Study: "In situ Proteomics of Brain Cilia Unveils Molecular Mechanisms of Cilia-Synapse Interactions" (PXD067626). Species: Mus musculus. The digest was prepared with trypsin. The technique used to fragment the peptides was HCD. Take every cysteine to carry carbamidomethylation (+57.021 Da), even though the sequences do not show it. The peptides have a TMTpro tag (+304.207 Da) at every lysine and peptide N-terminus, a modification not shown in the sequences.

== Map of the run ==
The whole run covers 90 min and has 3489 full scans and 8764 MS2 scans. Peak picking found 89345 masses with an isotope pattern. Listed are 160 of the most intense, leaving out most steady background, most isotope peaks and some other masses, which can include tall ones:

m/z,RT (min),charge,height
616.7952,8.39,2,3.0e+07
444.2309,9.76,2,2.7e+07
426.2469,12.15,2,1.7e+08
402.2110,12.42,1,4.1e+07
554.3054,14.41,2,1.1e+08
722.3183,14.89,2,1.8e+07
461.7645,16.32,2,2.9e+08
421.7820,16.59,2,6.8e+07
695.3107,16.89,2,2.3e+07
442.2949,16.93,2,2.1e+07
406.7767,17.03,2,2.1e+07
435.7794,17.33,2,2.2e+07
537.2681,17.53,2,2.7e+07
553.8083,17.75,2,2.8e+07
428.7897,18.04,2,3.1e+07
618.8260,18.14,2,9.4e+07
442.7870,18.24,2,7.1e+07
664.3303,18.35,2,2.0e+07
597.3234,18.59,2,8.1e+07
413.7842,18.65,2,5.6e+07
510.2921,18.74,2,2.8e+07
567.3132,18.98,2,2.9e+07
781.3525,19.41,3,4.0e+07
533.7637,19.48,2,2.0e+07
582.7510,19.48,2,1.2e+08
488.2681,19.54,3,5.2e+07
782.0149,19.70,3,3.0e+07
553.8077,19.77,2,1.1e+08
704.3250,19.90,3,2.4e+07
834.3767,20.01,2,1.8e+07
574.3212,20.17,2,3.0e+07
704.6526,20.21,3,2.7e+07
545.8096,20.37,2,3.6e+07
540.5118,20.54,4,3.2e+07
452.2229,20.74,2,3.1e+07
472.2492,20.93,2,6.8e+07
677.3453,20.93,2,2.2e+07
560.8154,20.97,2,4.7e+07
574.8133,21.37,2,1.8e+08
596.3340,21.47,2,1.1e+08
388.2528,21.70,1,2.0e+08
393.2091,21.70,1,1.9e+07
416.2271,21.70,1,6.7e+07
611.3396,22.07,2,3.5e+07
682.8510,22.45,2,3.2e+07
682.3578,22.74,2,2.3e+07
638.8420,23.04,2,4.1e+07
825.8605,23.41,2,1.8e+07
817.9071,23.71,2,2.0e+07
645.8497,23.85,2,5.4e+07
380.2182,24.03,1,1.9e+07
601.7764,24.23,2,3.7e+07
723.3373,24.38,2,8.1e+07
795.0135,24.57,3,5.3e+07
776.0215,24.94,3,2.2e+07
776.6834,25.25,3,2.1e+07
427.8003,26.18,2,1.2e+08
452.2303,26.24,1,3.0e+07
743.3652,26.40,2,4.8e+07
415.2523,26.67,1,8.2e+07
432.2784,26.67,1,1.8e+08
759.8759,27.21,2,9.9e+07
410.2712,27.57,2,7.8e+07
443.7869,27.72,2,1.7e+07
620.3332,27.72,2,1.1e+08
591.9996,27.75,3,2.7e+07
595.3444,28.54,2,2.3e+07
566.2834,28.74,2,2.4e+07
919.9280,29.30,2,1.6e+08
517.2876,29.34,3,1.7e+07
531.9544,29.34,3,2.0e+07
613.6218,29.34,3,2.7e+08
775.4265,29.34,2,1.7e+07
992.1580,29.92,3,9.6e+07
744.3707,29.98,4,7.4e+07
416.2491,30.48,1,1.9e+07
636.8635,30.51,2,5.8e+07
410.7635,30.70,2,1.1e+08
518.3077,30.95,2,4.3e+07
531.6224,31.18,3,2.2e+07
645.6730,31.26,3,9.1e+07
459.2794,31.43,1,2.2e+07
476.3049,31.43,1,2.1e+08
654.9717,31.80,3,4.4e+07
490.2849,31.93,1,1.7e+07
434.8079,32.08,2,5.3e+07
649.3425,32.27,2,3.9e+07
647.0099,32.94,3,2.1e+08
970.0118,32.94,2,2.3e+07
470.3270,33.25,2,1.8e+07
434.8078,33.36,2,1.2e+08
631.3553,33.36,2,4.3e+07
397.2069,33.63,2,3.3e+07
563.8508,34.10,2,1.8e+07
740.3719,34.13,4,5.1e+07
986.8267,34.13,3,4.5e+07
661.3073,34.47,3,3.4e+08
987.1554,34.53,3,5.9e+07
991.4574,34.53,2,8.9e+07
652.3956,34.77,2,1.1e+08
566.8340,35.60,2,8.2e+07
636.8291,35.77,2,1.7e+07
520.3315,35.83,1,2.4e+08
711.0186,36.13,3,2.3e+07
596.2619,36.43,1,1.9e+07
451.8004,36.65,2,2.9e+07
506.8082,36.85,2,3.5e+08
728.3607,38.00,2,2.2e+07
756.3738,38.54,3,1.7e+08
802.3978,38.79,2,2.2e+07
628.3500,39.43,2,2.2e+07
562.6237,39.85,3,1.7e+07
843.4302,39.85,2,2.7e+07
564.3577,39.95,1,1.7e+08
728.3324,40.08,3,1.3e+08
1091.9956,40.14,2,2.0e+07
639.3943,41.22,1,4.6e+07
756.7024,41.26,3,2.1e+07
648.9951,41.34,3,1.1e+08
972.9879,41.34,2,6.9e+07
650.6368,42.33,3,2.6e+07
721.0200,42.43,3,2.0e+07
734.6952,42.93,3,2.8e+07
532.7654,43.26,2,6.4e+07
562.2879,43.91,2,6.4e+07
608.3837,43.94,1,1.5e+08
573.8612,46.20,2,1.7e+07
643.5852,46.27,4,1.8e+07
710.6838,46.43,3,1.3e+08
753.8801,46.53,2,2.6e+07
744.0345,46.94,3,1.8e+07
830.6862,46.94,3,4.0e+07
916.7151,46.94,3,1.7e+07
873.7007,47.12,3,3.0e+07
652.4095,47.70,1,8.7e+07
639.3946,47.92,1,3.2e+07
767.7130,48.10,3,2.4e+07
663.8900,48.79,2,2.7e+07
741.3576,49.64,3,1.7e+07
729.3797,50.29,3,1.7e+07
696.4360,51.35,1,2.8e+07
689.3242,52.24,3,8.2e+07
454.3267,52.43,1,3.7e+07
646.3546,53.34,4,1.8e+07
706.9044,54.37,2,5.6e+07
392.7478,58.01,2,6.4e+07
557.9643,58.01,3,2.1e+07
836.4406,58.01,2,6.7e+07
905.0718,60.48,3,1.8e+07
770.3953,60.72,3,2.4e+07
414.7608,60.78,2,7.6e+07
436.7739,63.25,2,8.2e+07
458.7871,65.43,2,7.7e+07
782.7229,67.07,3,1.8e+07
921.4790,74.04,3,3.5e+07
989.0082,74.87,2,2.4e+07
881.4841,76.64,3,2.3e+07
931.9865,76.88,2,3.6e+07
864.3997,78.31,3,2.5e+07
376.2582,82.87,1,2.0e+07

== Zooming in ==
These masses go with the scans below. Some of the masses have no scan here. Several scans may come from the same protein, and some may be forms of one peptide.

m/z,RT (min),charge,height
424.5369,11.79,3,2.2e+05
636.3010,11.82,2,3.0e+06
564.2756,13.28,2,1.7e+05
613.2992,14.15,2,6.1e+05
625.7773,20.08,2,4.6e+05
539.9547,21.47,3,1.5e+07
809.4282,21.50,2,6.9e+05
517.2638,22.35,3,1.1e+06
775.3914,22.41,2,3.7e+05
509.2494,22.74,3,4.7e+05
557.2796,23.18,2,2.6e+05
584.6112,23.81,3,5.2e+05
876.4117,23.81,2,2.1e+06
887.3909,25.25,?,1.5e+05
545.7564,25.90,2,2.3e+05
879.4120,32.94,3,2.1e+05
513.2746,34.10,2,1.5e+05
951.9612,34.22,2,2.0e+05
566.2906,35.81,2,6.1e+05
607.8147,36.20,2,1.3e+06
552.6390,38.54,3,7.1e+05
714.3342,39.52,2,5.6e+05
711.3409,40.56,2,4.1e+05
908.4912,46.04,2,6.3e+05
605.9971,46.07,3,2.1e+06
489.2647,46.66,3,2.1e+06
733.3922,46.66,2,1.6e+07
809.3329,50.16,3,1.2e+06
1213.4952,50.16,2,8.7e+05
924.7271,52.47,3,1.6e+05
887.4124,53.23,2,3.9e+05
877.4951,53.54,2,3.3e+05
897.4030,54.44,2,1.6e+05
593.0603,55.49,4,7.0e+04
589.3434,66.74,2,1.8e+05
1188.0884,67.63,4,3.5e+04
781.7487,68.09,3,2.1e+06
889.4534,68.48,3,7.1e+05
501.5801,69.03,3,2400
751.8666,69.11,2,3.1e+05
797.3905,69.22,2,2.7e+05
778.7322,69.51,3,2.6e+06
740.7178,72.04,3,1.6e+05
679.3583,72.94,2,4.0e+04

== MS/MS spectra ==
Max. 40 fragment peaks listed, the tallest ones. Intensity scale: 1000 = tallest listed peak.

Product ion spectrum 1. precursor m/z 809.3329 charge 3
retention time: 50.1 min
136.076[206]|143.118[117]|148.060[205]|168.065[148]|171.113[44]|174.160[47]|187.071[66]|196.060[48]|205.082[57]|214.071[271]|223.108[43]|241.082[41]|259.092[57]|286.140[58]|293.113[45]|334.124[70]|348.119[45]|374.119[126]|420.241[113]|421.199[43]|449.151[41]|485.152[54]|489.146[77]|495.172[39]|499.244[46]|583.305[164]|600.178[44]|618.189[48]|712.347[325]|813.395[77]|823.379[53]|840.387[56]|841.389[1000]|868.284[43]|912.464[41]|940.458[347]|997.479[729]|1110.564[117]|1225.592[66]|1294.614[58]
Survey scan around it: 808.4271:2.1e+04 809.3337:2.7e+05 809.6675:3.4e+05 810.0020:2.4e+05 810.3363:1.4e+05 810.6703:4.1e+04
Assignments: {"imm(Y)": 136.076, "GI-CO internal": 143.118, "y1": 148.060, "GI internal": 171.113, "EG internal": 187.071, "y2-H2O": 259.092, "EVG internal": 286.140, "YE internal": 293.113, "y3": 334.124, "EDE internal": 374.119, "b1": 420.241, "EDED internal": 489.146, "DSYE internal": 495.172, "b2": 583.305, "b3": 712.347, "a4": 813.395, "b4-H2O": 823.379, "b4": 841.389, "a5": 912.464, "b5": 940.458, "b6": 997.479, "b7": 1110.564, "b8": 1225.592, "b9-H2O": 1294.614}
Best match: DYEEVGIDSYEDEDEGEE
Probability correct: 0.99
Alternative assignments: none
Source protein: Tubulin alpha-4A chain (Tuba4a, P68368)

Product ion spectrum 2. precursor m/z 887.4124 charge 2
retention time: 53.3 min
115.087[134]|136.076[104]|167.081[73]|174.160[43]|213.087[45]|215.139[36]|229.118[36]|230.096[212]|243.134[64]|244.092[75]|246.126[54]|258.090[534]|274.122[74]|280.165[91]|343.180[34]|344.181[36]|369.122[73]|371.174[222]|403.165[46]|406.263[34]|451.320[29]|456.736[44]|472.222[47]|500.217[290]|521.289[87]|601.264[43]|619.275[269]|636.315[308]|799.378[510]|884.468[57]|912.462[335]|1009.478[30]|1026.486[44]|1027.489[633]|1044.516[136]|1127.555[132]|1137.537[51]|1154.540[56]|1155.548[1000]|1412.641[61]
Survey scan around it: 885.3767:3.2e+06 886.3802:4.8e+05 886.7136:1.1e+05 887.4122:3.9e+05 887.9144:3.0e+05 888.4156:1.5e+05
Assignments: {"imm(Y)": 136.076, "LE-CO internal": 215.139, "LD internal": 229.118, "PC-CO internal": 230.096, "LE internal": 243.134, "DQ internal": 244.092, "CL-CO internal": 246.126, "PC internal": 258.090, "CL internal": 274.122, "y3-H2O": 344.181, "PCL internal": 371.174, "CLE internal": 403.165, "b1": 406.263, "PCLE internal": 500.217, "b2": 521.289, "y5-H2O": 601.264, "y5": 619.275, "b3": 636.315, "b4": 799.378, "a5": 884.468, "b5": 912.462, "b6-H2O": 1009.478, "b6": 1027.489, "a7": 1127.555, "b7-H2O": 1137.537, "b7": 1155.548, "b9": 1412.641}
Best match: TDDYLDQPCLET
Probability correct: 0.99
Alternative assignments: none
Source protein: Rab GDP dissociation inhibitor alpha (Gdi1, P50396)

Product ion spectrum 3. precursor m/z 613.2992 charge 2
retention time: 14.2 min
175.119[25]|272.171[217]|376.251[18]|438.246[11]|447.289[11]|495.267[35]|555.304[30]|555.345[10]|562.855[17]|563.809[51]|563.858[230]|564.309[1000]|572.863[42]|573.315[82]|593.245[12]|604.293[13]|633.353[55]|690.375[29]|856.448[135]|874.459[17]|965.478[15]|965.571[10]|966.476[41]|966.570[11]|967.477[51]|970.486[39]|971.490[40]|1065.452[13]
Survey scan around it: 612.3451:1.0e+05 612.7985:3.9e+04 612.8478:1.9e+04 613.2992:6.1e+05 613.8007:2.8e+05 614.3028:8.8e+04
Assignments: {"y1": 175.119, "y2": 272.171, "b1": 376.251, "y4-H3PO4": 438.246, "b2": 447.289, "y5-H3PO4": 495.267, "precursor-H3PO4^2+": 564.309, "y5": 593.245, "precursor-H2O^2+": 604.293, "b4": 633.353, "b5": 690.375, "b7-H3PO4": 856.448}
Best match: AAGEGPS[+79.9663]PR
Probability correct: 0.98
Alternative assignments: none
Source protein: Biotin--protein ligase (Hlcs, Q920N2)

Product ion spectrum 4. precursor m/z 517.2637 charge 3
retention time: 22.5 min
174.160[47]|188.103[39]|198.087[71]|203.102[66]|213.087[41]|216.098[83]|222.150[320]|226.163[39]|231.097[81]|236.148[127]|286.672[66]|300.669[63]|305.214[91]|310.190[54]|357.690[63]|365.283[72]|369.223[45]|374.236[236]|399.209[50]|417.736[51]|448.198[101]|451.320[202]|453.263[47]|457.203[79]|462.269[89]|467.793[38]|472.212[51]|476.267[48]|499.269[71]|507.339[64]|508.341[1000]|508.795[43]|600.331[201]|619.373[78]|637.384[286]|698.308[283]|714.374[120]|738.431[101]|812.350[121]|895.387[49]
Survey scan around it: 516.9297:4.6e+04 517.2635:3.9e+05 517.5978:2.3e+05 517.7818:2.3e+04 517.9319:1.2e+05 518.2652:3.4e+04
Assignments: {"NT-CO internal": 188.103, "NT-H2O internal": 198.087, "TE-CO internal": 203.102, "TE-H2O internal": 213.087, "NT internal": 216.098, "y1^2+": 226.163, "TE internal": 231.097, "cleaved tag": 305.214, "y3-H2O^2+": 310.190, "y5-H2O^2+": 417.736, "y1": 451.320, "b1": 472.212, "y2": 508.341, "b3-H3PO4": 600.331, "y3-H2O": 619.373, "y3": 637.384, "b3": 698.308, "b4-H3PO4": 714.374, "y4": 738.431, "b4": 812.350, "b5-H2O": 895.387}
Best match: S[+79.9663]PENTEGK
Probability correct: 0.99
Alternative assignments: none
Source protein: High mobility group nucleosome-binding domain-containing protein 3 (Hmgn3, Q9DCB1)

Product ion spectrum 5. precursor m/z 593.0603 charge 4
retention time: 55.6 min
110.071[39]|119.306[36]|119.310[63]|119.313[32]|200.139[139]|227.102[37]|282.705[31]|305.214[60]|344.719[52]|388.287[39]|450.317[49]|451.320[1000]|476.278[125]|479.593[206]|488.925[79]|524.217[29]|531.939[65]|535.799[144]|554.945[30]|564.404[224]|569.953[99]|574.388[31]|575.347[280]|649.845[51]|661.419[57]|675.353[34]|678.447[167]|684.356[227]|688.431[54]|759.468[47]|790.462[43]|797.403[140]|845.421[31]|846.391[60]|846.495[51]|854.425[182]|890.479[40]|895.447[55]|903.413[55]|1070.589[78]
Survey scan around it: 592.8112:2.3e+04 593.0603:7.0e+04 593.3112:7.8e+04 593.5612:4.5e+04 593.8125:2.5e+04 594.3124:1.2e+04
Assignments: {"imm(H)": 110.071, "PE internal": 227.102, "y2^2+": 282.705, "cleaved tag": 305.214, "y1": 451.320, "b2": 476.278, "b8^2+": 535.799, "y2": 564.404, "b3": 575.347, "b10^2+": 649.845, "y3-NH3": 661.419, "y3": 678.447, "b11-H3PO4^2+": 684.356, "b4": 688.431, "b5": 759.468, "y4-NH3": 790.462, "b13-H3PO4^2+": 797.403, "b13^2+": 846.391, "b6": 846.495, "b14-H3PO4^2+": 854.425, "b14^2+": 903.413, "b8": 1070.589}
Best match: GNVLASHSPMS[+79.9663]PENIK
Probability correct: 0.99
Alternative assignments: none
Source protein: Dedicator of cytokinesis protein 3 (Dock3, Q8CIQ7)

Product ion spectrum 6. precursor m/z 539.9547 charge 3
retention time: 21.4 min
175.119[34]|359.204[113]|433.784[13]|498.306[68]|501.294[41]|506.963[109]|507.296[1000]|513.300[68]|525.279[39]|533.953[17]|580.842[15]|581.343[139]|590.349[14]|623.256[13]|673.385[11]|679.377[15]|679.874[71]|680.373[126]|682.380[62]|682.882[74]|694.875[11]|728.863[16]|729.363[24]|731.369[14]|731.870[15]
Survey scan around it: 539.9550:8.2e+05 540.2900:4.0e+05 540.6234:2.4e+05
Assignments: {"y1": 175.119, "y3": 359.204, "b2^2+": 433.784, "b3^2+": 498.306, "precursor-H3PO4^3+": 507.296, "y5-H3PO4": 525.279, "precursor-H2O^3+": 533.953, "b5-H3PO4^2+": 581.343, "y5": 623.256, "b7-H3PO4^2+": 673.385}
Best match: KEEPS[+79.9663]PSR
Probability correct: 0.95
Alternative assignments: none
Source protein: Adenylyl cyclase-associated protein 2 (Cap2, Q9CYT6)

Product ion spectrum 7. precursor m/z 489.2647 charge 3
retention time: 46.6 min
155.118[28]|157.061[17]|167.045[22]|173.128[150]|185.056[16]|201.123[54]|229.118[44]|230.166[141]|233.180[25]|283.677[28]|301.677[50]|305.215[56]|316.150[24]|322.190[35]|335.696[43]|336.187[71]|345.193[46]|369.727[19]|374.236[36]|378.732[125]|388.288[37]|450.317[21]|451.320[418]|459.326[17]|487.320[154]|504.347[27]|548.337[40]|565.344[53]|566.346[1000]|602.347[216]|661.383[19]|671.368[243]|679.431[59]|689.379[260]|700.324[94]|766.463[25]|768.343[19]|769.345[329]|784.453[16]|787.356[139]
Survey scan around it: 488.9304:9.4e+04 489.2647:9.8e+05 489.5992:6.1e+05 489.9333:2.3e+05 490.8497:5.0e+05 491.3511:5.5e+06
Assignments: {"SL-CO internal": 173.128, "SL internal": 201.123, "LD internal": 229.118, "y2^2+": 283.677, "cleaved tag": 305.215, "LDS internal": 316.150, "y1": 451.320, "b2-H3PO4": 487.320, "y2-H2O": 548.337, "y2": 566.346, "b3-H3PO4": 602.347, "y3": 679.431, "b4-H3PO4": 689.379, "b3": 700.324, "y4": 766.463, "b4-H2O": 769.345, "b4": 787.356}
Best match: S[+79.9663]LDSLDK
Probability correct: 0.95
Alternative assignments: S[+79.9663]LDSIDK (0.05)
I/L variants: identical fragment masses.
Source protein: Protein furry homolog (Fry, E9Q8I9)

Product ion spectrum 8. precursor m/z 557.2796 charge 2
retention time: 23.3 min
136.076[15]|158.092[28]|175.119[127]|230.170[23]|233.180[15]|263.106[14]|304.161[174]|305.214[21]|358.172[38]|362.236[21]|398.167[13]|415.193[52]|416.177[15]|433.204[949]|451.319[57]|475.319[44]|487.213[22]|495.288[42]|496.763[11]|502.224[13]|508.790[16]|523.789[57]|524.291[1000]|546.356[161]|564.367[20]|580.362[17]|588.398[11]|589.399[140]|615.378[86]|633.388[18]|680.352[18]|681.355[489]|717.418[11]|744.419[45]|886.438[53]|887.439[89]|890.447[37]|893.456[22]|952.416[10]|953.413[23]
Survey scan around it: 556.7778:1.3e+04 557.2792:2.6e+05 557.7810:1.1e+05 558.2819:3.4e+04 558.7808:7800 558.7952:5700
Assignments: {"y1-NH3": 158.092, "y1": 175.119, "y2": 304.161, "cleaved tag": 305.214, "b1": 362.236, "y3-H2O": 415.193, "y3-NH3": 416.177, "y3": 433.204, "y4-H2O": 502.224, "b4": 681.355}
Best match: GMTSEER
Probability correct: 0.80
Alternative assignments: none
Source protein: Periostin (Postn, Q62009), if the peptide is right

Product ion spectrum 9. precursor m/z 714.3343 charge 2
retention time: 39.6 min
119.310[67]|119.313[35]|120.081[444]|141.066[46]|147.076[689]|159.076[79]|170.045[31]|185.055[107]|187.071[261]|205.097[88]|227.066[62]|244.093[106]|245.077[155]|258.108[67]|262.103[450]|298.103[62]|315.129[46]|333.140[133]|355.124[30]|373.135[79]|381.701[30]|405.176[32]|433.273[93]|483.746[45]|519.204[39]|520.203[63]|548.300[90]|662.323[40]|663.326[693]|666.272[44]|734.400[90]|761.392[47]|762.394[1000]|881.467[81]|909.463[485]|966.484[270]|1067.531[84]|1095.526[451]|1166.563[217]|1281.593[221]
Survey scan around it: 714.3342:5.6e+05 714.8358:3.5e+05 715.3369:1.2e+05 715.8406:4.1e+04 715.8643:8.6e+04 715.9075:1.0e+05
Assignments: {"imm(F)": 120.081, "y1": 147.076, "GE-CO internal": 159.076, "GE internal": 187.071, "FG internal": 205.097, "y2-H2O": 244.093, "y2-NH3": 245.077, "GEA internal": 258.108, "y2": 262.103, "y3-H2O": 315.129, "y3": 333.140, "GEAD internal": 373.135, "FGEA internal": 405.176, "b1": 433.273, "y5": 519.204, "b2": 548.300, "b3": 663.326, "y6": 666.272, "a4": 734.400, "b4": 762.394, "a5": 881.467, "b5": 909.463, "b6": 966.484, "a7": 1067.531, "b7": 1095.526, "b8": 1166.563, "b9": 1281.593}
Best match: QN[+0.9840]DVFGEADQ
Probability correct: 0.99
Alternative assignments: none
Source protein: Rab GDP dissociation inhibitor alpha (Gdi1, P50396)

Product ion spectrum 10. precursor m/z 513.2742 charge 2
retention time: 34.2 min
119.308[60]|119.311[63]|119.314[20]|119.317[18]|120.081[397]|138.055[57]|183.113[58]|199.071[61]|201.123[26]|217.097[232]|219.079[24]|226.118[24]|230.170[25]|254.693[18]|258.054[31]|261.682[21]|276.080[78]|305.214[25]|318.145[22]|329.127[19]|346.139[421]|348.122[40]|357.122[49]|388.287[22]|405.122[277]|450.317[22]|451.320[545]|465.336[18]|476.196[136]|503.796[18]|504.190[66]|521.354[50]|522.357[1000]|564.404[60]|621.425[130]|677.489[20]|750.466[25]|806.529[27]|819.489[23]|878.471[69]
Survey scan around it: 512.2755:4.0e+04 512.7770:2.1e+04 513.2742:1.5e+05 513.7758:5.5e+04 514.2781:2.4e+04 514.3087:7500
Assignments: no ion series assigned
Best match: no reliable match

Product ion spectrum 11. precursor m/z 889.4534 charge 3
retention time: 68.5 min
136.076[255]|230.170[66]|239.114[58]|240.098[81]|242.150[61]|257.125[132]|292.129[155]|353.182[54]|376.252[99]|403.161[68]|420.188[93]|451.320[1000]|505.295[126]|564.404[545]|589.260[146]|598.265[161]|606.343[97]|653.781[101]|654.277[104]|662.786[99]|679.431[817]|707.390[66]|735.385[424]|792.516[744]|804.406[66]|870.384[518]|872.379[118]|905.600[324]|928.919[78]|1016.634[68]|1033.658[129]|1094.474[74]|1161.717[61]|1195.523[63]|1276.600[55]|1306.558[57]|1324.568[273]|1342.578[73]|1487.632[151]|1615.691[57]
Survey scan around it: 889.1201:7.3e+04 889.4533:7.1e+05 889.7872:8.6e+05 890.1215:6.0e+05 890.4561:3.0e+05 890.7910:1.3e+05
Assignments: {"imm(Y)": 136.076, "b1": 376.252, "y1": 451.320, "b2": 505.295, "y2": 564.404, "b3": 606.343, "y3": 679.431, "y9-NH3^2+": 735.385, "y4": 792.516, "y5": 905.600}
Best match: AETQCQSAEYECLLN[+0.9840]IK
Probability correct: 0.55
Alternative assignments: none
Source protein: Keratin, type I cytoskeletal 24 (Krt24, A1L317) (or a close relative), a common contaminant, if the peptide is right

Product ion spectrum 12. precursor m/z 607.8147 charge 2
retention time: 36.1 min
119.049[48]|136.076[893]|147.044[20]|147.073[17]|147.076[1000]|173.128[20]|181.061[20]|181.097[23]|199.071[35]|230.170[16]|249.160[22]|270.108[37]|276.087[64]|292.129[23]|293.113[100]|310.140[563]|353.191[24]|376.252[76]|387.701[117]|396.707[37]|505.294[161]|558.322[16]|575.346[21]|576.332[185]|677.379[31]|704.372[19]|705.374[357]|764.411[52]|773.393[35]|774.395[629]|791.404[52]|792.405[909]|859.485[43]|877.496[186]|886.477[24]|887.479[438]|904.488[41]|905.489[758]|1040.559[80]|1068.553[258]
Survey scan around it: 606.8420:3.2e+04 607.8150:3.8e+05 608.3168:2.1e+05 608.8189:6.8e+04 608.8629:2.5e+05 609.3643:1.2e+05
Assignments: {"imm(Y)": 136.076, "y1": 147.076, "y2-H2O": 292.129, "y2-NH3": 293.113, "y2": 310.140, "b1": 376.252, "b2": 505.294, "b3-H2O": 558.322, "b3": 576.332, "a4": 677.379, "b4": 705.374, "a5": 764.411, "b5-H2O": 774.395, "b5": 792.405, "a6": 877.496, "b6-H2O": 887.479, "b6": 905.489, "a7": 1040.559, "b7": 1068.553}
Best match: AEAESLYQ
Probability correct: 0.99
Alternative assignments: none
Source protein: Keratin, type II cytoskeletal 1 (KRT1, P04264, Homo sapiens) (or a close relative), a common contaminant

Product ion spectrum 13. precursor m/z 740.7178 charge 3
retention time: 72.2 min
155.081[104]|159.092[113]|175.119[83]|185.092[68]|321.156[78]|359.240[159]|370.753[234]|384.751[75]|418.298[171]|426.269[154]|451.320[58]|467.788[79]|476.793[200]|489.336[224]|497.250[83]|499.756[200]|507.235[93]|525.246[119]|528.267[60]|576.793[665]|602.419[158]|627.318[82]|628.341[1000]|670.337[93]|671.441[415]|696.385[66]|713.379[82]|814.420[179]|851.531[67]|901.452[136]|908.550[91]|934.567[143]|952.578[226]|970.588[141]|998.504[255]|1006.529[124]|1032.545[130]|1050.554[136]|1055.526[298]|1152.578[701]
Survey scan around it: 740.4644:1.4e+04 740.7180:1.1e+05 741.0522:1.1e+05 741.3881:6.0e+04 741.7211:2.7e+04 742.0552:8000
Assignments: {"PG internal": 155.081, "imm(W)": 159.092, "y1": 175.119, "PS internal": 185.092, "y3": 359.240, "b1": 418.298, "b2": 489.336, "y9^2+": 499.756, "PGPSW internal": 525.246, "y10^2+": 528.267, "y11^2+": 576.793, "b3": 602.419, "y12^2+": 627.318, "y6": 628.341, "b4-H3PO4": 671.441, "y7": 814.420, "y8": 901.452, "b7-H3PO4": 970.588, "y9": 998.504, "b7-H2O": 1050.554, "y10": 1055.526, "y11": 1152.578}
Best match: LAIS[+79.9663]PTTPGPSWPGDALR
Probability correct: 0.99
Alternative assignments: none
Source protein: Neurochondrin (Ncdn, Q9Z0E0)

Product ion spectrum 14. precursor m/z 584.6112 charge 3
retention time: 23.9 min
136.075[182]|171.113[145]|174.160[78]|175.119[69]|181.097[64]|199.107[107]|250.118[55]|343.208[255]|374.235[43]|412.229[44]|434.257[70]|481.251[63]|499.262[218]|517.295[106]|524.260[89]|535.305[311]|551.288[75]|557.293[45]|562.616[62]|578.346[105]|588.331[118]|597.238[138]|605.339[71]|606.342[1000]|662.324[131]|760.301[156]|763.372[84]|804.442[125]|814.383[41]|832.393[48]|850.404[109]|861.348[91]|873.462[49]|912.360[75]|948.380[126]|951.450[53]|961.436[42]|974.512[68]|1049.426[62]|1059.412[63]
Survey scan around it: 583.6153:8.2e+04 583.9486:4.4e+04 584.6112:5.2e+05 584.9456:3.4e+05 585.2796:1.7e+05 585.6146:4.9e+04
Assignments: {"imm(Y)": 136.075, "PT-CO internal": 171.113, "y1": 175.119, "PT-H2O internal": 181.097, "PT internal": 199.107, "y3": 343.208, "y4-H3PO4": 412.229, "b1": 434.257, "y5-H3PO4": 499.262, "b2-H2O": 517.295, "b2": 535.305, "a3": 578.346, "b3-H2O": 588.331, "y5": 597.238, "b3": 606.342, "y6-H3PO4": 662.324, "y6": 760.301, "y7-H3PO4": 763.372, "b5": 804.442, "y8-H3PO4": 850.404, "y7": 861.348, "b6-H2O": 873.462, "y8": 948.380, "y9-H3PO4": 951.450, "b7-H2O": 974.512, "y9": 1049.426}
Best match: ETAPTSTYSS[+79.9663]PAR
Probability correct: 0.98
Alternative assignments: none
Source protein: Heat shock 70 kDa protein 12A (Hspa12a, Q8K0U4)

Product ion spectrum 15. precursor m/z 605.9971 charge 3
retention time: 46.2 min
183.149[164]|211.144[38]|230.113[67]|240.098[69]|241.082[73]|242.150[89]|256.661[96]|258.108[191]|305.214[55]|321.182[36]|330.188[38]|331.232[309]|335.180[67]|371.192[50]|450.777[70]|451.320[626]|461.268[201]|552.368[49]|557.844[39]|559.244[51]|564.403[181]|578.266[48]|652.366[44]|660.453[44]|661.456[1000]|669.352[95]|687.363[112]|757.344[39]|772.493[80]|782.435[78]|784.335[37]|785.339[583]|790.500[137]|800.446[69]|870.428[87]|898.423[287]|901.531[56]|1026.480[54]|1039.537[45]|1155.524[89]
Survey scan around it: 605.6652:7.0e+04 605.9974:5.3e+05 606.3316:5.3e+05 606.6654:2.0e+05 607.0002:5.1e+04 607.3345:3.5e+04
Assignments: {"PI-CO internal": 183.149, "PI internal": 211.144, "QE-CO internal": 230.113, "QE-H2O internal": 240.098, "IQ internal": 242.150, "QE internal": 258.108, "cleaved tag": 305.214, "y3^2+": 331.232, "EIQ internal": 371.192, "y5-H2O^2+": 450.777, "y1": 451.320, "b2-H3PO4": 461.268, "b2": 559.244, "y2": 564.403, "y3": 661.456, "b4-H3PO4": 687.363, "a4": 757.344, "y4-H2O": 772.493, "b4": 785.339, "y4": 790.500, "b5-H3PO4": 800.446, "a5": 870.428, "b5": 898.423, "y5-NH3": 901.531, "b6": 1026.480, "b7": 1155.524}
Best match: SS[+79.9663]PEIQEPIK
Probability correct: 0.85
Alternative assignments: S[+79.9663]SPEIQEPIK (0.10)
The fragments leave the site open.
Source protein: RAB11-binding protein RELCH (Relch, Q148V7)

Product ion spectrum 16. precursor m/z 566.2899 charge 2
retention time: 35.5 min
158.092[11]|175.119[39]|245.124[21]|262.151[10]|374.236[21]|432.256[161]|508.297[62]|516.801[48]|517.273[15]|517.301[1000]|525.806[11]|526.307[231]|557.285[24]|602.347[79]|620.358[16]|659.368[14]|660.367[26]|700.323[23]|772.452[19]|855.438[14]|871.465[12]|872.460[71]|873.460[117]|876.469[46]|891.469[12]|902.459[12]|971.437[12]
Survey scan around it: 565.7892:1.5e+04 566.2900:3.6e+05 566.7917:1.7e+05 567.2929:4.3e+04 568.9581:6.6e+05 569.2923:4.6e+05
Assignments: {"y1-NH3": 158.092, "y1": 175.119, "y2-NH3": 245.124, "y2": 262.151, "y4": 432.256, "precursor-H3PO4^2+": 517.301, "precursor-H2O^2+": 557.285, "b3-H3PO4": 602.347, "b4-H3PO4": 659.368, "y6": 660.367, "b3": 700.323, "b5-H3PO4": 772.452}
Best match: S[+79.9663]LDGLSR
Probability correct: 0.99
Alternative assignments: none
Source protein: Dual E2 ubiquitin-conjugating enzyme/E3 ubiquitin-protein ligase BIRC6 (Birc6, O88738)

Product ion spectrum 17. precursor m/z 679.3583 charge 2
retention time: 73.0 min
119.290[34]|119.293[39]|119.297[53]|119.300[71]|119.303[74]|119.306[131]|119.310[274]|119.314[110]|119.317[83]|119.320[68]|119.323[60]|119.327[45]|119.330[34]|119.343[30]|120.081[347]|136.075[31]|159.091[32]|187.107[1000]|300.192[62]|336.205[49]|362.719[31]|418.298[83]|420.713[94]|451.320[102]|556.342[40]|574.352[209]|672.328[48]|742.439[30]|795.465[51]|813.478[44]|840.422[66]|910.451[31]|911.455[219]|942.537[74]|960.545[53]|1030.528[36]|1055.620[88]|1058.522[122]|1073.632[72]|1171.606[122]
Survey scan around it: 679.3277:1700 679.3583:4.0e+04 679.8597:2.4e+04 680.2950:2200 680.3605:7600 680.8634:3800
Assignments: {"imm(F)": 120.081, "y2": 187.107, "y3": 300.192, "b1": 418.298, "b3-H3PO4": 574.352, "b3": 672.328, "b5-H3PO4": 742.439, "b6-H3PO4": 813.478, "b5": 840.422, "b6": 911.455, "b7-H3PO4": 960.545, "a7": 1030.528, "b7": 1058.522, "b8-H3PO4": 1073.632, "b8": 1171.606}
Best match: LSS[+79.9663]PAAFLPA
Probability correct: 0.75
Alternative assignments: LS[+79.9663]SPAAFLPA (0.25)
The fragments leave the site open.
Source protein: C2 domain-containing protein 5 (C2cd5, Q7TPS5)

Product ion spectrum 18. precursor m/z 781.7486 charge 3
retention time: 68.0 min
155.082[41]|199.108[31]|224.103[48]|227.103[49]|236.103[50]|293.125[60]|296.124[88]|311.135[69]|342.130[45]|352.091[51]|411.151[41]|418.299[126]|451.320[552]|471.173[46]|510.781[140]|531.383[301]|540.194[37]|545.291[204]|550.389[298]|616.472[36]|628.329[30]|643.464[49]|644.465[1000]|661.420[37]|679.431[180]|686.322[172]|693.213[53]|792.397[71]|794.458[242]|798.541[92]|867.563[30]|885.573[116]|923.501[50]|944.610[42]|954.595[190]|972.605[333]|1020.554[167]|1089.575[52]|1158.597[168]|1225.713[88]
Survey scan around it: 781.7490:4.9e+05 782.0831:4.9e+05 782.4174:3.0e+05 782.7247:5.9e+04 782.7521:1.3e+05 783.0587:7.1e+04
Assignments: {"PG internal": 155.082, "PE-CO internal": 199.108, "PE internal": 227.103, "PED internal": 342.130, "PSS[+79.9663] internal": 352.091, "b1": 418.299, "y1": 451.320, "PEDE internal": 471.173, "y6^2+": 510.781, "b2": 531.383, "y7-H3PO4^2+": 545.291, "y2": 550.389, "a3": 616.472, "b3": 644.465, "y3-H2O": 661.420, "y3": 679.431, "y9^2+": 686.322, "PSS[+79.9663]PED internal": 693.213, "y4": 794.458, "b5": 798.541, "b6-H2O": 867.563, "b6": 885.573, "y5": 923.501, "a7": 944.610, "b7-H2O": 954.595, "b7": 972.605, "y6": 1020.554, "y7-H3PO4": 1089.575, "b10-H3PO4": 1225.713}
Best match: LLLPGSSPSS[+79.9663]PEDEVK
Probability correct: 0.95
Alternative assignments: none
Source protein: Protein furry homolog (Fry, E9Q8I9)

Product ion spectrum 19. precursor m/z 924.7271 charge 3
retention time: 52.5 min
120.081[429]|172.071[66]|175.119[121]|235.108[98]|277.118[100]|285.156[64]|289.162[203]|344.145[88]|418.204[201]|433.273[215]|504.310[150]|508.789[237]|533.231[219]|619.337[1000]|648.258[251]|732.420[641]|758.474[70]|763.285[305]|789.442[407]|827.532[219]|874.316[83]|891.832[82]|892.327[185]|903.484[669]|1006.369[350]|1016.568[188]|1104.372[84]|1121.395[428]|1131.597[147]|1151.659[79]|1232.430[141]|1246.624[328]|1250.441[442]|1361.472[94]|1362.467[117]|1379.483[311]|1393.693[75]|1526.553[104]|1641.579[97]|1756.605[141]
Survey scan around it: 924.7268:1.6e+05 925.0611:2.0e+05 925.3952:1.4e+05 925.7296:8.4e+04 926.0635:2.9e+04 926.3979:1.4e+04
Assignments: {"imm(F)": 120.081, "GN internal": 172.071, "y1": 175.119, "FE internal": 277.118, "IGN internal": 285.156, "y2": 289.162, "LDD internal": 344.145, "y3": 418.204, "b1": 433.273, "b2": 504.310, "y4": 533.231, "b3": 619.337, "y5": 648.258, "b4": 732.420, "y6": 763.285, "b5": 789.442, "y7-H2O": 874.316, "y7": 892.327, "b6": 903.484, "y8": 1006.369, "b7": 1016.568, "y9-NH3": 1104.372, "y9": 1121.395, "b8": 1131.597, "y10-H2O": 1232.430, "b9": 1246.624, "y10": 1250.441, "y11-H2O": 1361.472, "y11-NH3": 1362.467, "y11": 1379.483, "b10": 1393.693, "y12": 1526.553, "y13": 1641.579, "y14": 1756.605}
Best match: QADIGNLDDFEEDNEDDDENR
Probability correct: 0.99
Alternative assignments: none
Source protein: EH domain-binding protein 1 (Ehbp1, Q69ZW3)

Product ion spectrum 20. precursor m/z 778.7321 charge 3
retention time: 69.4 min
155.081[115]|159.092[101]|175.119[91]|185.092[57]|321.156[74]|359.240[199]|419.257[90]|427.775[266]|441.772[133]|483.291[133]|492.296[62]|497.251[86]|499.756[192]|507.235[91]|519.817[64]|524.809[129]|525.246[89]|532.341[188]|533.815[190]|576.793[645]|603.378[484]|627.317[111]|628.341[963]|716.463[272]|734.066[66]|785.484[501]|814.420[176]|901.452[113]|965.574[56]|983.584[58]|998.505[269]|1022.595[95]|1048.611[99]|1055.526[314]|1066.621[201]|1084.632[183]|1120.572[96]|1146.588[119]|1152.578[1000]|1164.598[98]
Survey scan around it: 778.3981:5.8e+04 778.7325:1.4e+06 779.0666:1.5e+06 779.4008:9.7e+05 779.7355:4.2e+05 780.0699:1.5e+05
Compared with scan 13, this peptide measures about 114.04 Da heavier. Shared peaks include scan 13's y7, y8, y9, y9^2+, y10, y11, y11^2+ and y12^2+. Shifted by that mass: that scan's b1 to 532.341 (b2 here), b2 to 603.378 (b3 here), b3 to 716.463 (b4 here).
Assignments: {"PG internal": 155.081, "imm(W)": 159.092, "y1": 175.119, "PS internal": 185.092, "y3": 359.240, "b1": 419.257, "y9^2+": 499.756, "PGPSW internal": 525.246, "b2": 532.341, "y11^2+": 576.793, "b3": 603.378, "y12^2+": 627.317, "y6": 628.341, "b4": 716.463, "b5-H3PO4": 785.484, "y7": 814.420, "y8": 901.452, "b7-H3PO4": 983.584, "y9": 998.505, "y10": 1055.526, "b8-H3PO4": 1084.632, "y11": 1152.578, "b8-H2O": 1164.598}
Best match: NLAIS[+79.9663]PTTPGPSWPGDALR
Probability correct: 0.99
Alternative assignments: none
Source protein: Neurochondrin (Ncdn, Q9Z0E0)

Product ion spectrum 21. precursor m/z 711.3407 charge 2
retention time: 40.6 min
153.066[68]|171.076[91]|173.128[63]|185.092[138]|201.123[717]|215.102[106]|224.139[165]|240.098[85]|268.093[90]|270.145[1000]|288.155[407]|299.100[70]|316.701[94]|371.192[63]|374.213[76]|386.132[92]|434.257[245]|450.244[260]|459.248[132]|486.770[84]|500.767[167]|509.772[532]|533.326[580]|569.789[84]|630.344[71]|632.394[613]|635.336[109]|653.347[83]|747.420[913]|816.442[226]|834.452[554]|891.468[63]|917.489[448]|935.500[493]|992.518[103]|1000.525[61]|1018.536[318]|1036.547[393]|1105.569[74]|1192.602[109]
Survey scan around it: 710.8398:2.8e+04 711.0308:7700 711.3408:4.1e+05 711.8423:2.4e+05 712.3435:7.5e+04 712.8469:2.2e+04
Assignments: {"y2-H3PO4": 201.123, "VD internal": 215.102, "y3-H3PO4": 288.155, "y2": 299.100, "y3": 386.132, "b1": 434.257, "b2": 533.326, "b3": 632.394, "b4": 747.420, "b5-H2O": 816.442, "b5": 834.452, "b6-H2O": 917.489, "b6": 935.500, "b7-H2O": 1018.536, "b7": 1036.547, "b8-H2O": 1105.569, "b9-H3PO4": 1192.602}
Best match: EVVDSTTSS[+79.9663]L
Probability correct: 0.95
Alternative assignments: none
Source protein: Metabotropic glutamate receptor 2 (Grm2, Q14BI2)

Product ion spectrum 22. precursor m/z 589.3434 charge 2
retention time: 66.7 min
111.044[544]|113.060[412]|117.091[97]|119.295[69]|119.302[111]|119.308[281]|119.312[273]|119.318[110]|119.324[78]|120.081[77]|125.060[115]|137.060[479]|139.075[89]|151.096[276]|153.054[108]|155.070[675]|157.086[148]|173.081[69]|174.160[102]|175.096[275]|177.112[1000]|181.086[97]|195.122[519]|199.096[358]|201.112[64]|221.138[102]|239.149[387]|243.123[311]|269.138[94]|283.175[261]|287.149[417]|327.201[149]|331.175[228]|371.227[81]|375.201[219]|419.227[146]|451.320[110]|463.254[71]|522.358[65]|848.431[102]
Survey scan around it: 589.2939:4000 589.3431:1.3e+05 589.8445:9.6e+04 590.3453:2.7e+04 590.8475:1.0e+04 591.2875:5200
Assignments: no ion series assigned
Best match: not identified

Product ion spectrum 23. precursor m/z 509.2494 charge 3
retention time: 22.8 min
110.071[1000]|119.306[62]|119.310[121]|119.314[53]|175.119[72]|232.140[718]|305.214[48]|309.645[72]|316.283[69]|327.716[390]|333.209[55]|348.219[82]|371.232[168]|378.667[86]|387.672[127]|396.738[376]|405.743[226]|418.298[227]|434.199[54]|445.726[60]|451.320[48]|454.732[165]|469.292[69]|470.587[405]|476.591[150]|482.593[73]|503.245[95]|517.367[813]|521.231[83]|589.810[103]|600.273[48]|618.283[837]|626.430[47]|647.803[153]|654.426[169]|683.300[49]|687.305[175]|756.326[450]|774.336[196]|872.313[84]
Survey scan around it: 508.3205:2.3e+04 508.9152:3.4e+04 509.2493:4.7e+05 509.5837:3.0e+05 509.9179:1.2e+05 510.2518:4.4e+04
Assignments: {"imm(H)": 110.071, "y1": 175.119, "y2": 232.140, "cleaved tag": 305.214, "y6^2+": 309.645, "b3^2+": 327.716, "b4^2+": 371.232, "y8-H3PO4^2+": 387.672, "b5-H3PO4^2+": 405.743, "b1": 418.298, "y4": 434.199, "b5-H2O^2+": 445.726, "b5^2+": 454.732, "precursor-H3PO4^3+": 476.591, "precursor-H2O^3+": 503.245, "b2": 517.367, "y5": 521.231, "y6-H2O": 600.273, "y6": 618.283, "a3": 626.430, "b9^2+": 647.803, "b3": 654.426, "y7-H3PO4": 687.305, "y8-H3PO4": 774.336, "y8": 872.313}
Best match: IVHSS[+79.9663]PSSDGR
Probability correct: 0.99
Alternative assignments: none
Source protein: Oxysterol-binding protein 2 (Osbp2, Q5QNQ6)

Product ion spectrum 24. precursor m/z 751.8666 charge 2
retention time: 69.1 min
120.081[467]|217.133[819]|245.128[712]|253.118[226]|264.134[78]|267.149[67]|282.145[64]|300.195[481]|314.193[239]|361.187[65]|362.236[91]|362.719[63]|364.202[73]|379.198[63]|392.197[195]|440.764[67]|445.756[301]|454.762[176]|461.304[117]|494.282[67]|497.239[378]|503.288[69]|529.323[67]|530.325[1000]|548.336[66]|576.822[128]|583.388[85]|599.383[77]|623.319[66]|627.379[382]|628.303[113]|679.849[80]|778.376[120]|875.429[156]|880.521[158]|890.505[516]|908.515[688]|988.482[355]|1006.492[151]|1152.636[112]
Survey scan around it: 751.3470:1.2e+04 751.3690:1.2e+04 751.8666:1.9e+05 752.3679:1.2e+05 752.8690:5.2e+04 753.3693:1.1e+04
Assignments: {"imm(F)": 120.081, "PF-CO internal": 217.133, "PF internal": 245.128, "y2": 253.118, "PPS-H2O internal": 264.134, "PPS internal": 282.145, "b1": 362.236, "PPPS internal": 379.198, "PFF internal": 392.197, "b2": 461.304, "y4": 497.239, "b3-H3PO4": 530.325, "PPPSPF internal": 623.319, "b4-H3PO4": 627.379, "b3": 628.303, "y7": 778.376, "y8": 875.429, "b7-H3PO4": 908.515, "b7-H2O": 988.482, "b7": 1006.492, "b9-H3PO4": 1152.636}
Best match: GVS[+79.9663]PPPSPFFS
Probability correct: 0.99
Alternative assignments: none
Source protein: Protein furry homolog (Fry, E9Q8I9)

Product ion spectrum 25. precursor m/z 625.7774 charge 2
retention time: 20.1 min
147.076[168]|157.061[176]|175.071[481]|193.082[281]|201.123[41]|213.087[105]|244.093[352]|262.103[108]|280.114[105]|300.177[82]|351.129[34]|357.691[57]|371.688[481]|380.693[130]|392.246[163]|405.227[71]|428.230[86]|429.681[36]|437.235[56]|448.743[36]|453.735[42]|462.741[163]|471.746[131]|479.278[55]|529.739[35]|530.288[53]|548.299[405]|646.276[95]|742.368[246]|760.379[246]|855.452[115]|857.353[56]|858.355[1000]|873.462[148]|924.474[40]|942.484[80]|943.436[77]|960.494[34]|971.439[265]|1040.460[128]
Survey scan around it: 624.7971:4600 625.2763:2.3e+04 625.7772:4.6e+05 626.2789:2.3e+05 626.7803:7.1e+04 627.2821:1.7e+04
Assignments: {"y2-H2O": 175.071, "y2": 193.082, "LS internal": 201.123, "PD internal": 213.087, "y3-H2O": 262.103, "y3": 280.114, "b1": 392.246, "b2": 479.278, "b3-H3PO4": 548.299, "b3": 646.276, "b5-H3PO4": 760.379, "b5": 858.355, "b6-H3PO4": 873.462, "b7-H3PO4": 960.494, "b6": 971.439, "b7-H2O": 1040.460}
Best match: SSS[+79.9663]PDLSSS
Probability correct: 0.99
Alternative assignments: none
Source protein: Protein furry homolog (Fry, E9Q8I9)

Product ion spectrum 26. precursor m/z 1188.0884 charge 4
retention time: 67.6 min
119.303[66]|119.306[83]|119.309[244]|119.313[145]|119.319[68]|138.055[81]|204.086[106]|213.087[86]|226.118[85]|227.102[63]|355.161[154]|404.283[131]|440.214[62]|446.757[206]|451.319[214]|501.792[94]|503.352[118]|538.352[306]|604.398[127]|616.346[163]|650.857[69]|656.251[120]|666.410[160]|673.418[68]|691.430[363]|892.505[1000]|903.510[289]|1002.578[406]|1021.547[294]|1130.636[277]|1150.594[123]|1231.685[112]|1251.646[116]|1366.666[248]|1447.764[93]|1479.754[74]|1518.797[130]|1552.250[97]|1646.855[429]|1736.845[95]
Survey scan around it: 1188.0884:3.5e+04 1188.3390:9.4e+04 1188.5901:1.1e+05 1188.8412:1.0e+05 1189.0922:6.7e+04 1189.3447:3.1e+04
Assignments: {"PD internal": 213.087, "QP internal": 226.118, "EP internal": 227.102, "PQE internal": 355.161, "b1": 404.283, "PDVQ internal": 440.214, "y5^2+": 446.757, "y1": 451.319, "b2": 503.352, "y2": 538.352, "b3": 604.398, "PQEGED internal": 656.251, "y3": 666.410, "b4-H2O": 673.418, "b4": 691.430, "y5": 892.505, "b6": 903.510, "b7": 1002.578, "y6": 1021.547, "b8": 1130.636, "y7": 1150.594, "b9": 1231.685, "y8": 1251.646, "y9": 1366.666, "b11": 1447.764, "y10": 1479.754, "b12": 1518.797, "y26^2+": 1552.250, "b13": 1646.855, "y12": 1736.845}
Best match: VVTSPDVQTSEAQPQEGEDGLGSANLVEQLDTEEPEQSK
Probability correct: 0.99
Alternative assignments: none
Source protein: Small ribosomal subunit protein mS27 (Mrps27, Q8BK72)

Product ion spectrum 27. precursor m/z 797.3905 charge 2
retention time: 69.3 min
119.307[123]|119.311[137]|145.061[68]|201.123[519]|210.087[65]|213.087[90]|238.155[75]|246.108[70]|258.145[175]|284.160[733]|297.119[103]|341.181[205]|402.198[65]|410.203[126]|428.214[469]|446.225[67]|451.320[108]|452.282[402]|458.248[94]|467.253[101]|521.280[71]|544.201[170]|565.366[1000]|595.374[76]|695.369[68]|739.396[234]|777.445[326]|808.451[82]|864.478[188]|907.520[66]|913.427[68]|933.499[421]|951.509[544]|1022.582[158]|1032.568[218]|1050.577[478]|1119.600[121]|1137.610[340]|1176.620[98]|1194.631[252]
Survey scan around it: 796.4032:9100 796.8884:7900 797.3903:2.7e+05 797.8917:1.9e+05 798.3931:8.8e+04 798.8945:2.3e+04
Assignments: {"SG internal": 145.061, "y2-H3PO4": 201.123, "PD internal": 213.087, "SGT internal": 246.108, "y5-H3PO4": 446.225, "b1": 452.282, "y5": 544.201, "b2": 565.366, "b4": 777.445, "b5": 864.478, "b6-H2O": 933.499, "b6": 951.509, "a7": 1022.582, "b7-H2O": 1032.568, "b7": 1050.577, "b8-H2O": 1119.600, "b8": 1137.610, "b9-H2O": 1176.620, "b9": 1194.631}
Best match: FLPDSSVSGTS[+79.9663]L
Probability correct: 0.98
Alternative assignments: none
Source protein: Protein furry homolog (Fry, E9Q8I9)

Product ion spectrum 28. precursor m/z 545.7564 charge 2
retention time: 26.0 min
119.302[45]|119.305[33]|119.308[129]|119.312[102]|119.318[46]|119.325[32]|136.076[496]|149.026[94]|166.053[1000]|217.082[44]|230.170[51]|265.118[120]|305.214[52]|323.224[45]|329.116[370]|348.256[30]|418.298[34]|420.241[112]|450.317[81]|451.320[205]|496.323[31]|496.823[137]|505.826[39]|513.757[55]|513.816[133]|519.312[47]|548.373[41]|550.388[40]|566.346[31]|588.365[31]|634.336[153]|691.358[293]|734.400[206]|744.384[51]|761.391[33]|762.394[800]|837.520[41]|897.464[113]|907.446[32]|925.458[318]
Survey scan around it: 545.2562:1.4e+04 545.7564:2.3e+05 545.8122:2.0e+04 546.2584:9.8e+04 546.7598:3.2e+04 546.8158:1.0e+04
Assignments: {"imm(Y)": 136.076, "y1": 166.053, "y2-CH4SO": 265.118, "cleaved tag": 305.214, "y2": 329.116, "b1": 420.241, "precursor-CH4SO^2+": 513.757, "b2": 519.312, "b3": 634.336, "b4": 691.358, "a5": 734.400, "b5-H2O": 744.384, "b5": 762.394, "a6": 897.464, "b6-H2O": 907.446, "b6": 925.458}
Best match: DVDGAYM[+15.9949]
Probability correct: 0.99
Alternative assignments: none
Source protein: Keratin, type II cytoskeletal 1 (KRT1, P04264, Homo sapiens) (or a close relative), a common contaminant

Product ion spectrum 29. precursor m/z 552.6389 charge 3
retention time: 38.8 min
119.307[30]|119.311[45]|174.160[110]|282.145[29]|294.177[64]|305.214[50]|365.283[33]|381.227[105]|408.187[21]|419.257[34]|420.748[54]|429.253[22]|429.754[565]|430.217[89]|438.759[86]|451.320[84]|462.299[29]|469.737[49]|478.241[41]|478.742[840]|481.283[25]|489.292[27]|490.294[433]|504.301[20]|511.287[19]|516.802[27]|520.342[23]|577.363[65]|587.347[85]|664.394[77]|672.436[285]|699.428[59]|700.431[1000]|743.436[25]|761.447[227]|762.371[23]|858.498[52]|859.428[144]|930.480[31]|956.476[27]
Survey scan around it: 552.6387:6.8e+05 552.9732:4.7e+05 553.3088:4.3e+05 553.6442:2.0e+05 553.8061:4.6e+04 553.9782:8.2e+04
Assignments: {"PPS internal": 282.145, "cleaved tag": 305.214, "y5-H3PO4^2+": 381.227, "b2": 419.257, "y6-H3PO4^2+": 429.754, "y5^2+": 430.217, "y1": 451.320, "a3": 462.299, "y6-H2O^2+": 469.737, "y6^2+": 478.742, "b3": 490.294, "y2-H3PO4": 520.342, "y3-H3PO4": 577.363, "b4": 587.347, "y4-H3PO4": 664.394, "a5": 672.436, "b5": 700.431, "y5-H3PO4": 761.447, "y4": 762.371, "y6-H3PO4": 858.498, "y5": 859.428, "y6": 956.476}
Best match: GGAPLPPSGS[+79.9663]K
Probability correct: 0.85
Alternative assignments: GGAPLPPS[+79.9663]GSK (0.10)
The fragments leave the site open.
Source protein: Vesicular inhibitory amino acid transporter (Slc32a1, O35633)

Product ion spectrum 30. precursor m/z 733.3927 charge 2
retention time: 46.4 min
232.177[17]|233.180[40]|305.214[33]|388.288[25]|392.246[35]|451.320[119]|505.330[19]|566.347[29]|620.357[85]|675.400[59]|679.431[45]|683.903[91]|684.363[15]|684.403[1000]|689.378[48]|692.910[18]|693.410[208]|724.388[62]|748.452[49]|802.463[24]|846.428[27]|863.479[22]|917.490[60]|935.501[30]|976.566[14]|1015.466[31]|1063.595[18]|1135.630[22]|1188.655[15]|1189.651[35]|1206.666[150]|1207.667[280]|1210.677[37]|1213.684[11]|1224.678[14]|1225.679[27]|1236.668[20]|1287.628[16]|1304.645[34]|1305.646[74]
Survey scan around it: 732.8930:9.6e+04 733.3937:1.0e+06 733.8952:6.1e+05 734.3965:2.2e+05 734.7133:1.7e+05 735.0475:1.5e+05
The same neutral mass as scan 7, in a different charge state and at about the same time. A modification may sit on another residue here, which would move the fragments between the two sites. Recurring here: scan 7's y1, y2 and y3.
Assignments: {"cleaved tag": 305.214, "b1": 392.246, "y1": 451.320, "b2": 505.330, "y2": 566.347, "b3": 620.357, "y3": 679.431, "precursor-H3PO4^2+": 684.403, "b4-H3PO4": 689.378, "precursor-H2O^2+": 724.388, "y4-H3PO4": 748.452, "b5-H3PO4": 802.463, "y4": 846.428, "y5-H3PO4": 863.479, "b6-H3PO4": 917.490, "y6-H3PO4": 976.566, "b6": 1015.466}
Best match: SLDS[+79.9663]LDK
Probability correct: 0.95
Alternative assignments: SLDS[+79.9663]IDK (0.05)
I/L variants: identical fragment masses.
Source protein: Protein furry homolog (Fry, E9Q8I9)

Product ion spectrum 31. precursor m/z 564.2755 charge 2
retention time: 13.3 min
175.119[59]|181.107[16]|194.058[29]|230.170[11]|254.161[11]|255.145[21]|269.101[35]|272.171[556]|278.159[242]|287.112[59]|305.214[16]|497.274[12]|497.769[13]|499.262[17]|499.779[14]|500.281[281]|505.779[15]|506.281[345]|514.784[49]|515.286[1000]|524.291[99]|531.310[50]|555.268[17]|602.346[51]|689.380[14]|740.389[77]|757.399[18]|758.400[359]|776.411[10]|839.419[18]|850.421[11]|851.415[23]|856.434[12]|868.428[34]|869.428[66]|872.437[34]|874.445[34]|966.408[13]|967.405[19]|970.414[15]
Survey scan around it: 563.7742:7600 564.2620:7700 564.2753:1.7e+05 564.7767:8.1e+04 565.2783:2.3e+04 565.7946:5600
Assignments: {"y1": 175.119, "y2-H2O": 254.161, "y2-NH3": 255.145, "y2": 272.171, "cleaved tag": 305.214, "y5-H3PO4": 499.262, "precursor-H3PO4^2+": 515.286, "b2": 531.310, "precursor-H2O^2+": 555.268, "b3": 602.346, "b4": 689.380, "b5-H3PO4": 758.400}
Best match: PEASS[+79.9663]PR
Probability correct: 0.99
Alternative assignments: none
Source protein: Monoglyceride lipase (Mgll, O35678) (or a close relative)

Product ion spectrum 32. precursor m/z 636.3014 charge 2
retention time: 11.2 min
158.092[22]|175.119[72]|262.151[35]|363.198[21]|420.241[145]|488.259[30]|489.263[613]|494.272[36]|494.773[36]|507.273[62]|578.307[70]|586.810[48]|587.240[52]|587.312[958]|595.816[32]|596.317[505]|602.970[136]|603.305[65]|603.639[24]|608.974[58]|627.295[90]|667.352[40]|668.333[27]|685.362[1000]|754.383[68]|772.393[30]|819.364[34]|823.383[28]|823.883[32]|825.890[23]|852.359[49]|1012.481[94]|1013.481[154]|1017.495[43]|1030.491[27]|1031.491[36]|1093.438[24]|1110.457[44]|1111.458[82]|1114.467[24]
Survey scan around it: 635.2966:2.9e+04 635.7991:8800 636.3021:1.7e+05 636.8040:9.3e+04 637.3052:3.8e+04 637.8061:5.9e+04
Assignments: {"y1-NH3": 158.092, "y1": 175.119, "y3": 363.198, "b1": 420.241, "b2-H3PO4": 489.263, "b2": 587.240, "precursor-H3PO4^2+": 587.312, "precursor-H2O^2+": 627.295, "y6-H2O": 667.352, "y6-NH3": 668.333, "y6": 685.362, "y7-H3PO4": 754.383, "y7": 852.359}
Best match: DS[+79.9663]PPQSTR
Probability correct: 0.98
Alternative assignments: none
Source protein: EH domain-binding protein 1 (Ehbp1, Q69ZW3)

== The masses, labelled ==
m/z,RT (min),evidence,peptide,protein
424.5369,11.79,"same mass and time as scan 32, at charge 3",DS[+79.9663]PPQSTR,Ehbp1
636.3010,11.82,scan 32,DS[+79.9663]PPQSTR,Ehbp1
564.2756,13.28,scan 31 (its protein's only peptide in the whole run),PEASS[+79.9663]PR,Mgll (or a close relative) (rests on one peptide)
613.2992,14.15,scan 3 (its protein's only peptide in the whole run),AAGEGPS[+79.9663]PR,Hlcs (rests on one peptide)
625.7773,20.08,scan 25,SSS[+79.9663]PDLSSS,Fry
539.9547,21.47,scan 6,KEEPS[+79.9663]PSR,Cap2
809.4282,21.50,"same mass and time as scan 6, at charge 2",KEEPS[+79.9663]PSR,Cap2
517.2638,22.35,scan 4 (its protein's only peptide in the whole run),S[+79.9663]PENTEGK,Hmgn3 (rests on one peptide)
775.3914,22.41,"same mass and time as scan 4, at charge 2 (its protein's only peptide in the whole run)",S[+79.9663]PENTEGK,Hmgn3 (rests on one peptide)
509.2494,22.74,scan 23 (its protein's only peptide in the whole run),IVHSS[+79.9663]PSSDGR,Osbp2 (rests on one peptide)
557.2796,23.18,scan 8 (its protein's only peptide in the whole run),GMTSEER (uncertain),"Postn, if the peptide is right (rests on one peptide)"
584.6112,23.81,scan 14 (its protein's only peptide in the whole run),ETAPTSTYSS[+79.9663]PAR,Hspa12a (rests on one peptide)
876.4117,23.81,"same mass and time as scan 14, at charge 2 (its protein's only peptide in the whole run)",ETAPTSTYSS[+79.9663]PAR,Hspa12a (rests on one peptide)
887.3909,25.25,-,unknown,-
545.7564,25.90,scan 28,DVDGAYM[+15.9949],"KRT1 of Homo sapiens (or a close relative), a contaminant"
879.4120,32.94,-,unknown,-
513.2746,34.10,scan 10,unknown,-
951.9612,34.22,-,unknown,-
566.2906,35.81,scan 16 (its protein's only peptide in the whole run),S[+79.9663]LDGLSR,Birc6 (rests on one peptide)
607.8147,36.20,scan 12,AEAESLYQ,"KRT1 of Homo sapiens (or a close relative), a contaminant"
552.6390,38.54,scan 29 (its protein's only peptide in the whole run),GGAPLPPSGS[+79.9663]K (site uncertain),Slc32a1 (rests on one peptide)
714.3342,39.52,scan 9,QN[+0.9840]DVFGEADQ,Gdi1
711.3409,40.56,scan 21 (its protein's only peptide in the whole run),EVVDSTTSS[+79.9663]L,Grm2 (rests on one peptide)
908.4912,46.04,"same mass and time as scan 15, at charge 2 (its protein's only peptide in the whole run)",SS[+79.9663]PEIQEPIK (site uncertain),Relch (rests on one peptide)
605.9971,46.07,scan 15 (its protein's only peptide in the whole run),SS[+79.9663]PEIQEPIK (site uncertain),Relch (rests on one peptide)
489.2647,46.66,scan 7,S[+79.9663]LDSLDK,Fry
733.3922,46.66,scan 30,SLDS[+79.9663]LDK,Fry
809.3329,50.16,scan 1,DYEEVGIDSYEDEDEGEE,Tuba4a
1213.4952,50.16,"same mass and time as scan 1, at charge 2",DYEEVGIDSYEDEDEGEE,Tuba4a
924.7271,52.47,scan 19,QADIGNLDDFEEDNEDDDENR,Ehbp1
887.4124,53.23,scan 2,TDDYLDQPCLET,Gdi1
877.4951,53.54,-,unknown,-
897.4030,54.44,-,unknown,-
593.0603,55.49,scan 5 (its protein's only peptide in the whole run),GNVLASHSPMS[+79.9663]PENIK,Dock3 (rests on one peptide)
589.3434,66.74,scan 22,unknown,-
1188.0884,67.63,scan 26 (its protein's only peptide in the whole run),VVTSPDVQTSEAQPQEGEDGLGSANLVEQLDTEEPEQSK,Mrps27 (rests on one peptide)
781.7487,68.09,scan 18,LLLPGSSPSS[+79.9663]PEDEVK,Fry
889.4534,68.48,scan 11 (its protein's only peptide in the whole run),AETQCQSAEYECLLN[+0.9840]IK (uncertain),"Krt24 (or a close relative), a contaminant, if the peptide is right (rests on one peptide)"
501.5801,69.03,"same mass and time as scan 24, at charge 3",GVS[+79.9663]PPPSPFFS,Fry
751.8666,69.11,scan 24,GVS[+79.9663]PPPSPFFS,Fry
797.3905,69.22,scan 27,FLPDSSVSGTS[+79.9663]L,Fry
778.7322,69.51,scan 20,NLAIS[+79.9663]PTTPGPSWPGDALR,Ncdn
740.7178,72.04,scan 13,LAIS[+79.9663]PTTPGPSWPGDALR,Ncdn
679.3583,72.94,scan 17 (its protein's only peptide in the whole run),LSS[+79.9663]PAAFLPA (site uncertain),C2cd5 (rests on one peptide)

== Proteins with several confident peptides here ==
- Scans 2 and 9: 2 peptides of Rab GDP dissociation inhibitor alpha (Gdi1, P50396). These scans cover residues 194-205 and 438-447 of its 447 residues.
- Scans 7, 18, 24, 25, 27 and 30: 5 peptides of Protein furry homolog (Fry, E9Q8I9). These scans cover residues 1374-1389, 1938-1946, 2495-2501, 2663-2673 and 3009-3020 of its 3020 residues.
- Scans 12 and 28: 2 peptides of Keratin, type II cytoskeletal 1 (KRT1, P04264, Homo sapiens), a common contaminant. These scans cover residues 290-296 and 367-374 of its 644 residues.
- Scans 13 and 20: 2 peptides of Neurochondrin (Ncdn, Q9Z0E0). These scans cover residues 444-462 of its 729 residues.
- Scans 19 and 32: 2 peptides of EH domain-binding protein 1 (Ehbp1, Q69ZW3). These scans cover residues 180-200 and 334-341 of its 1231 residues.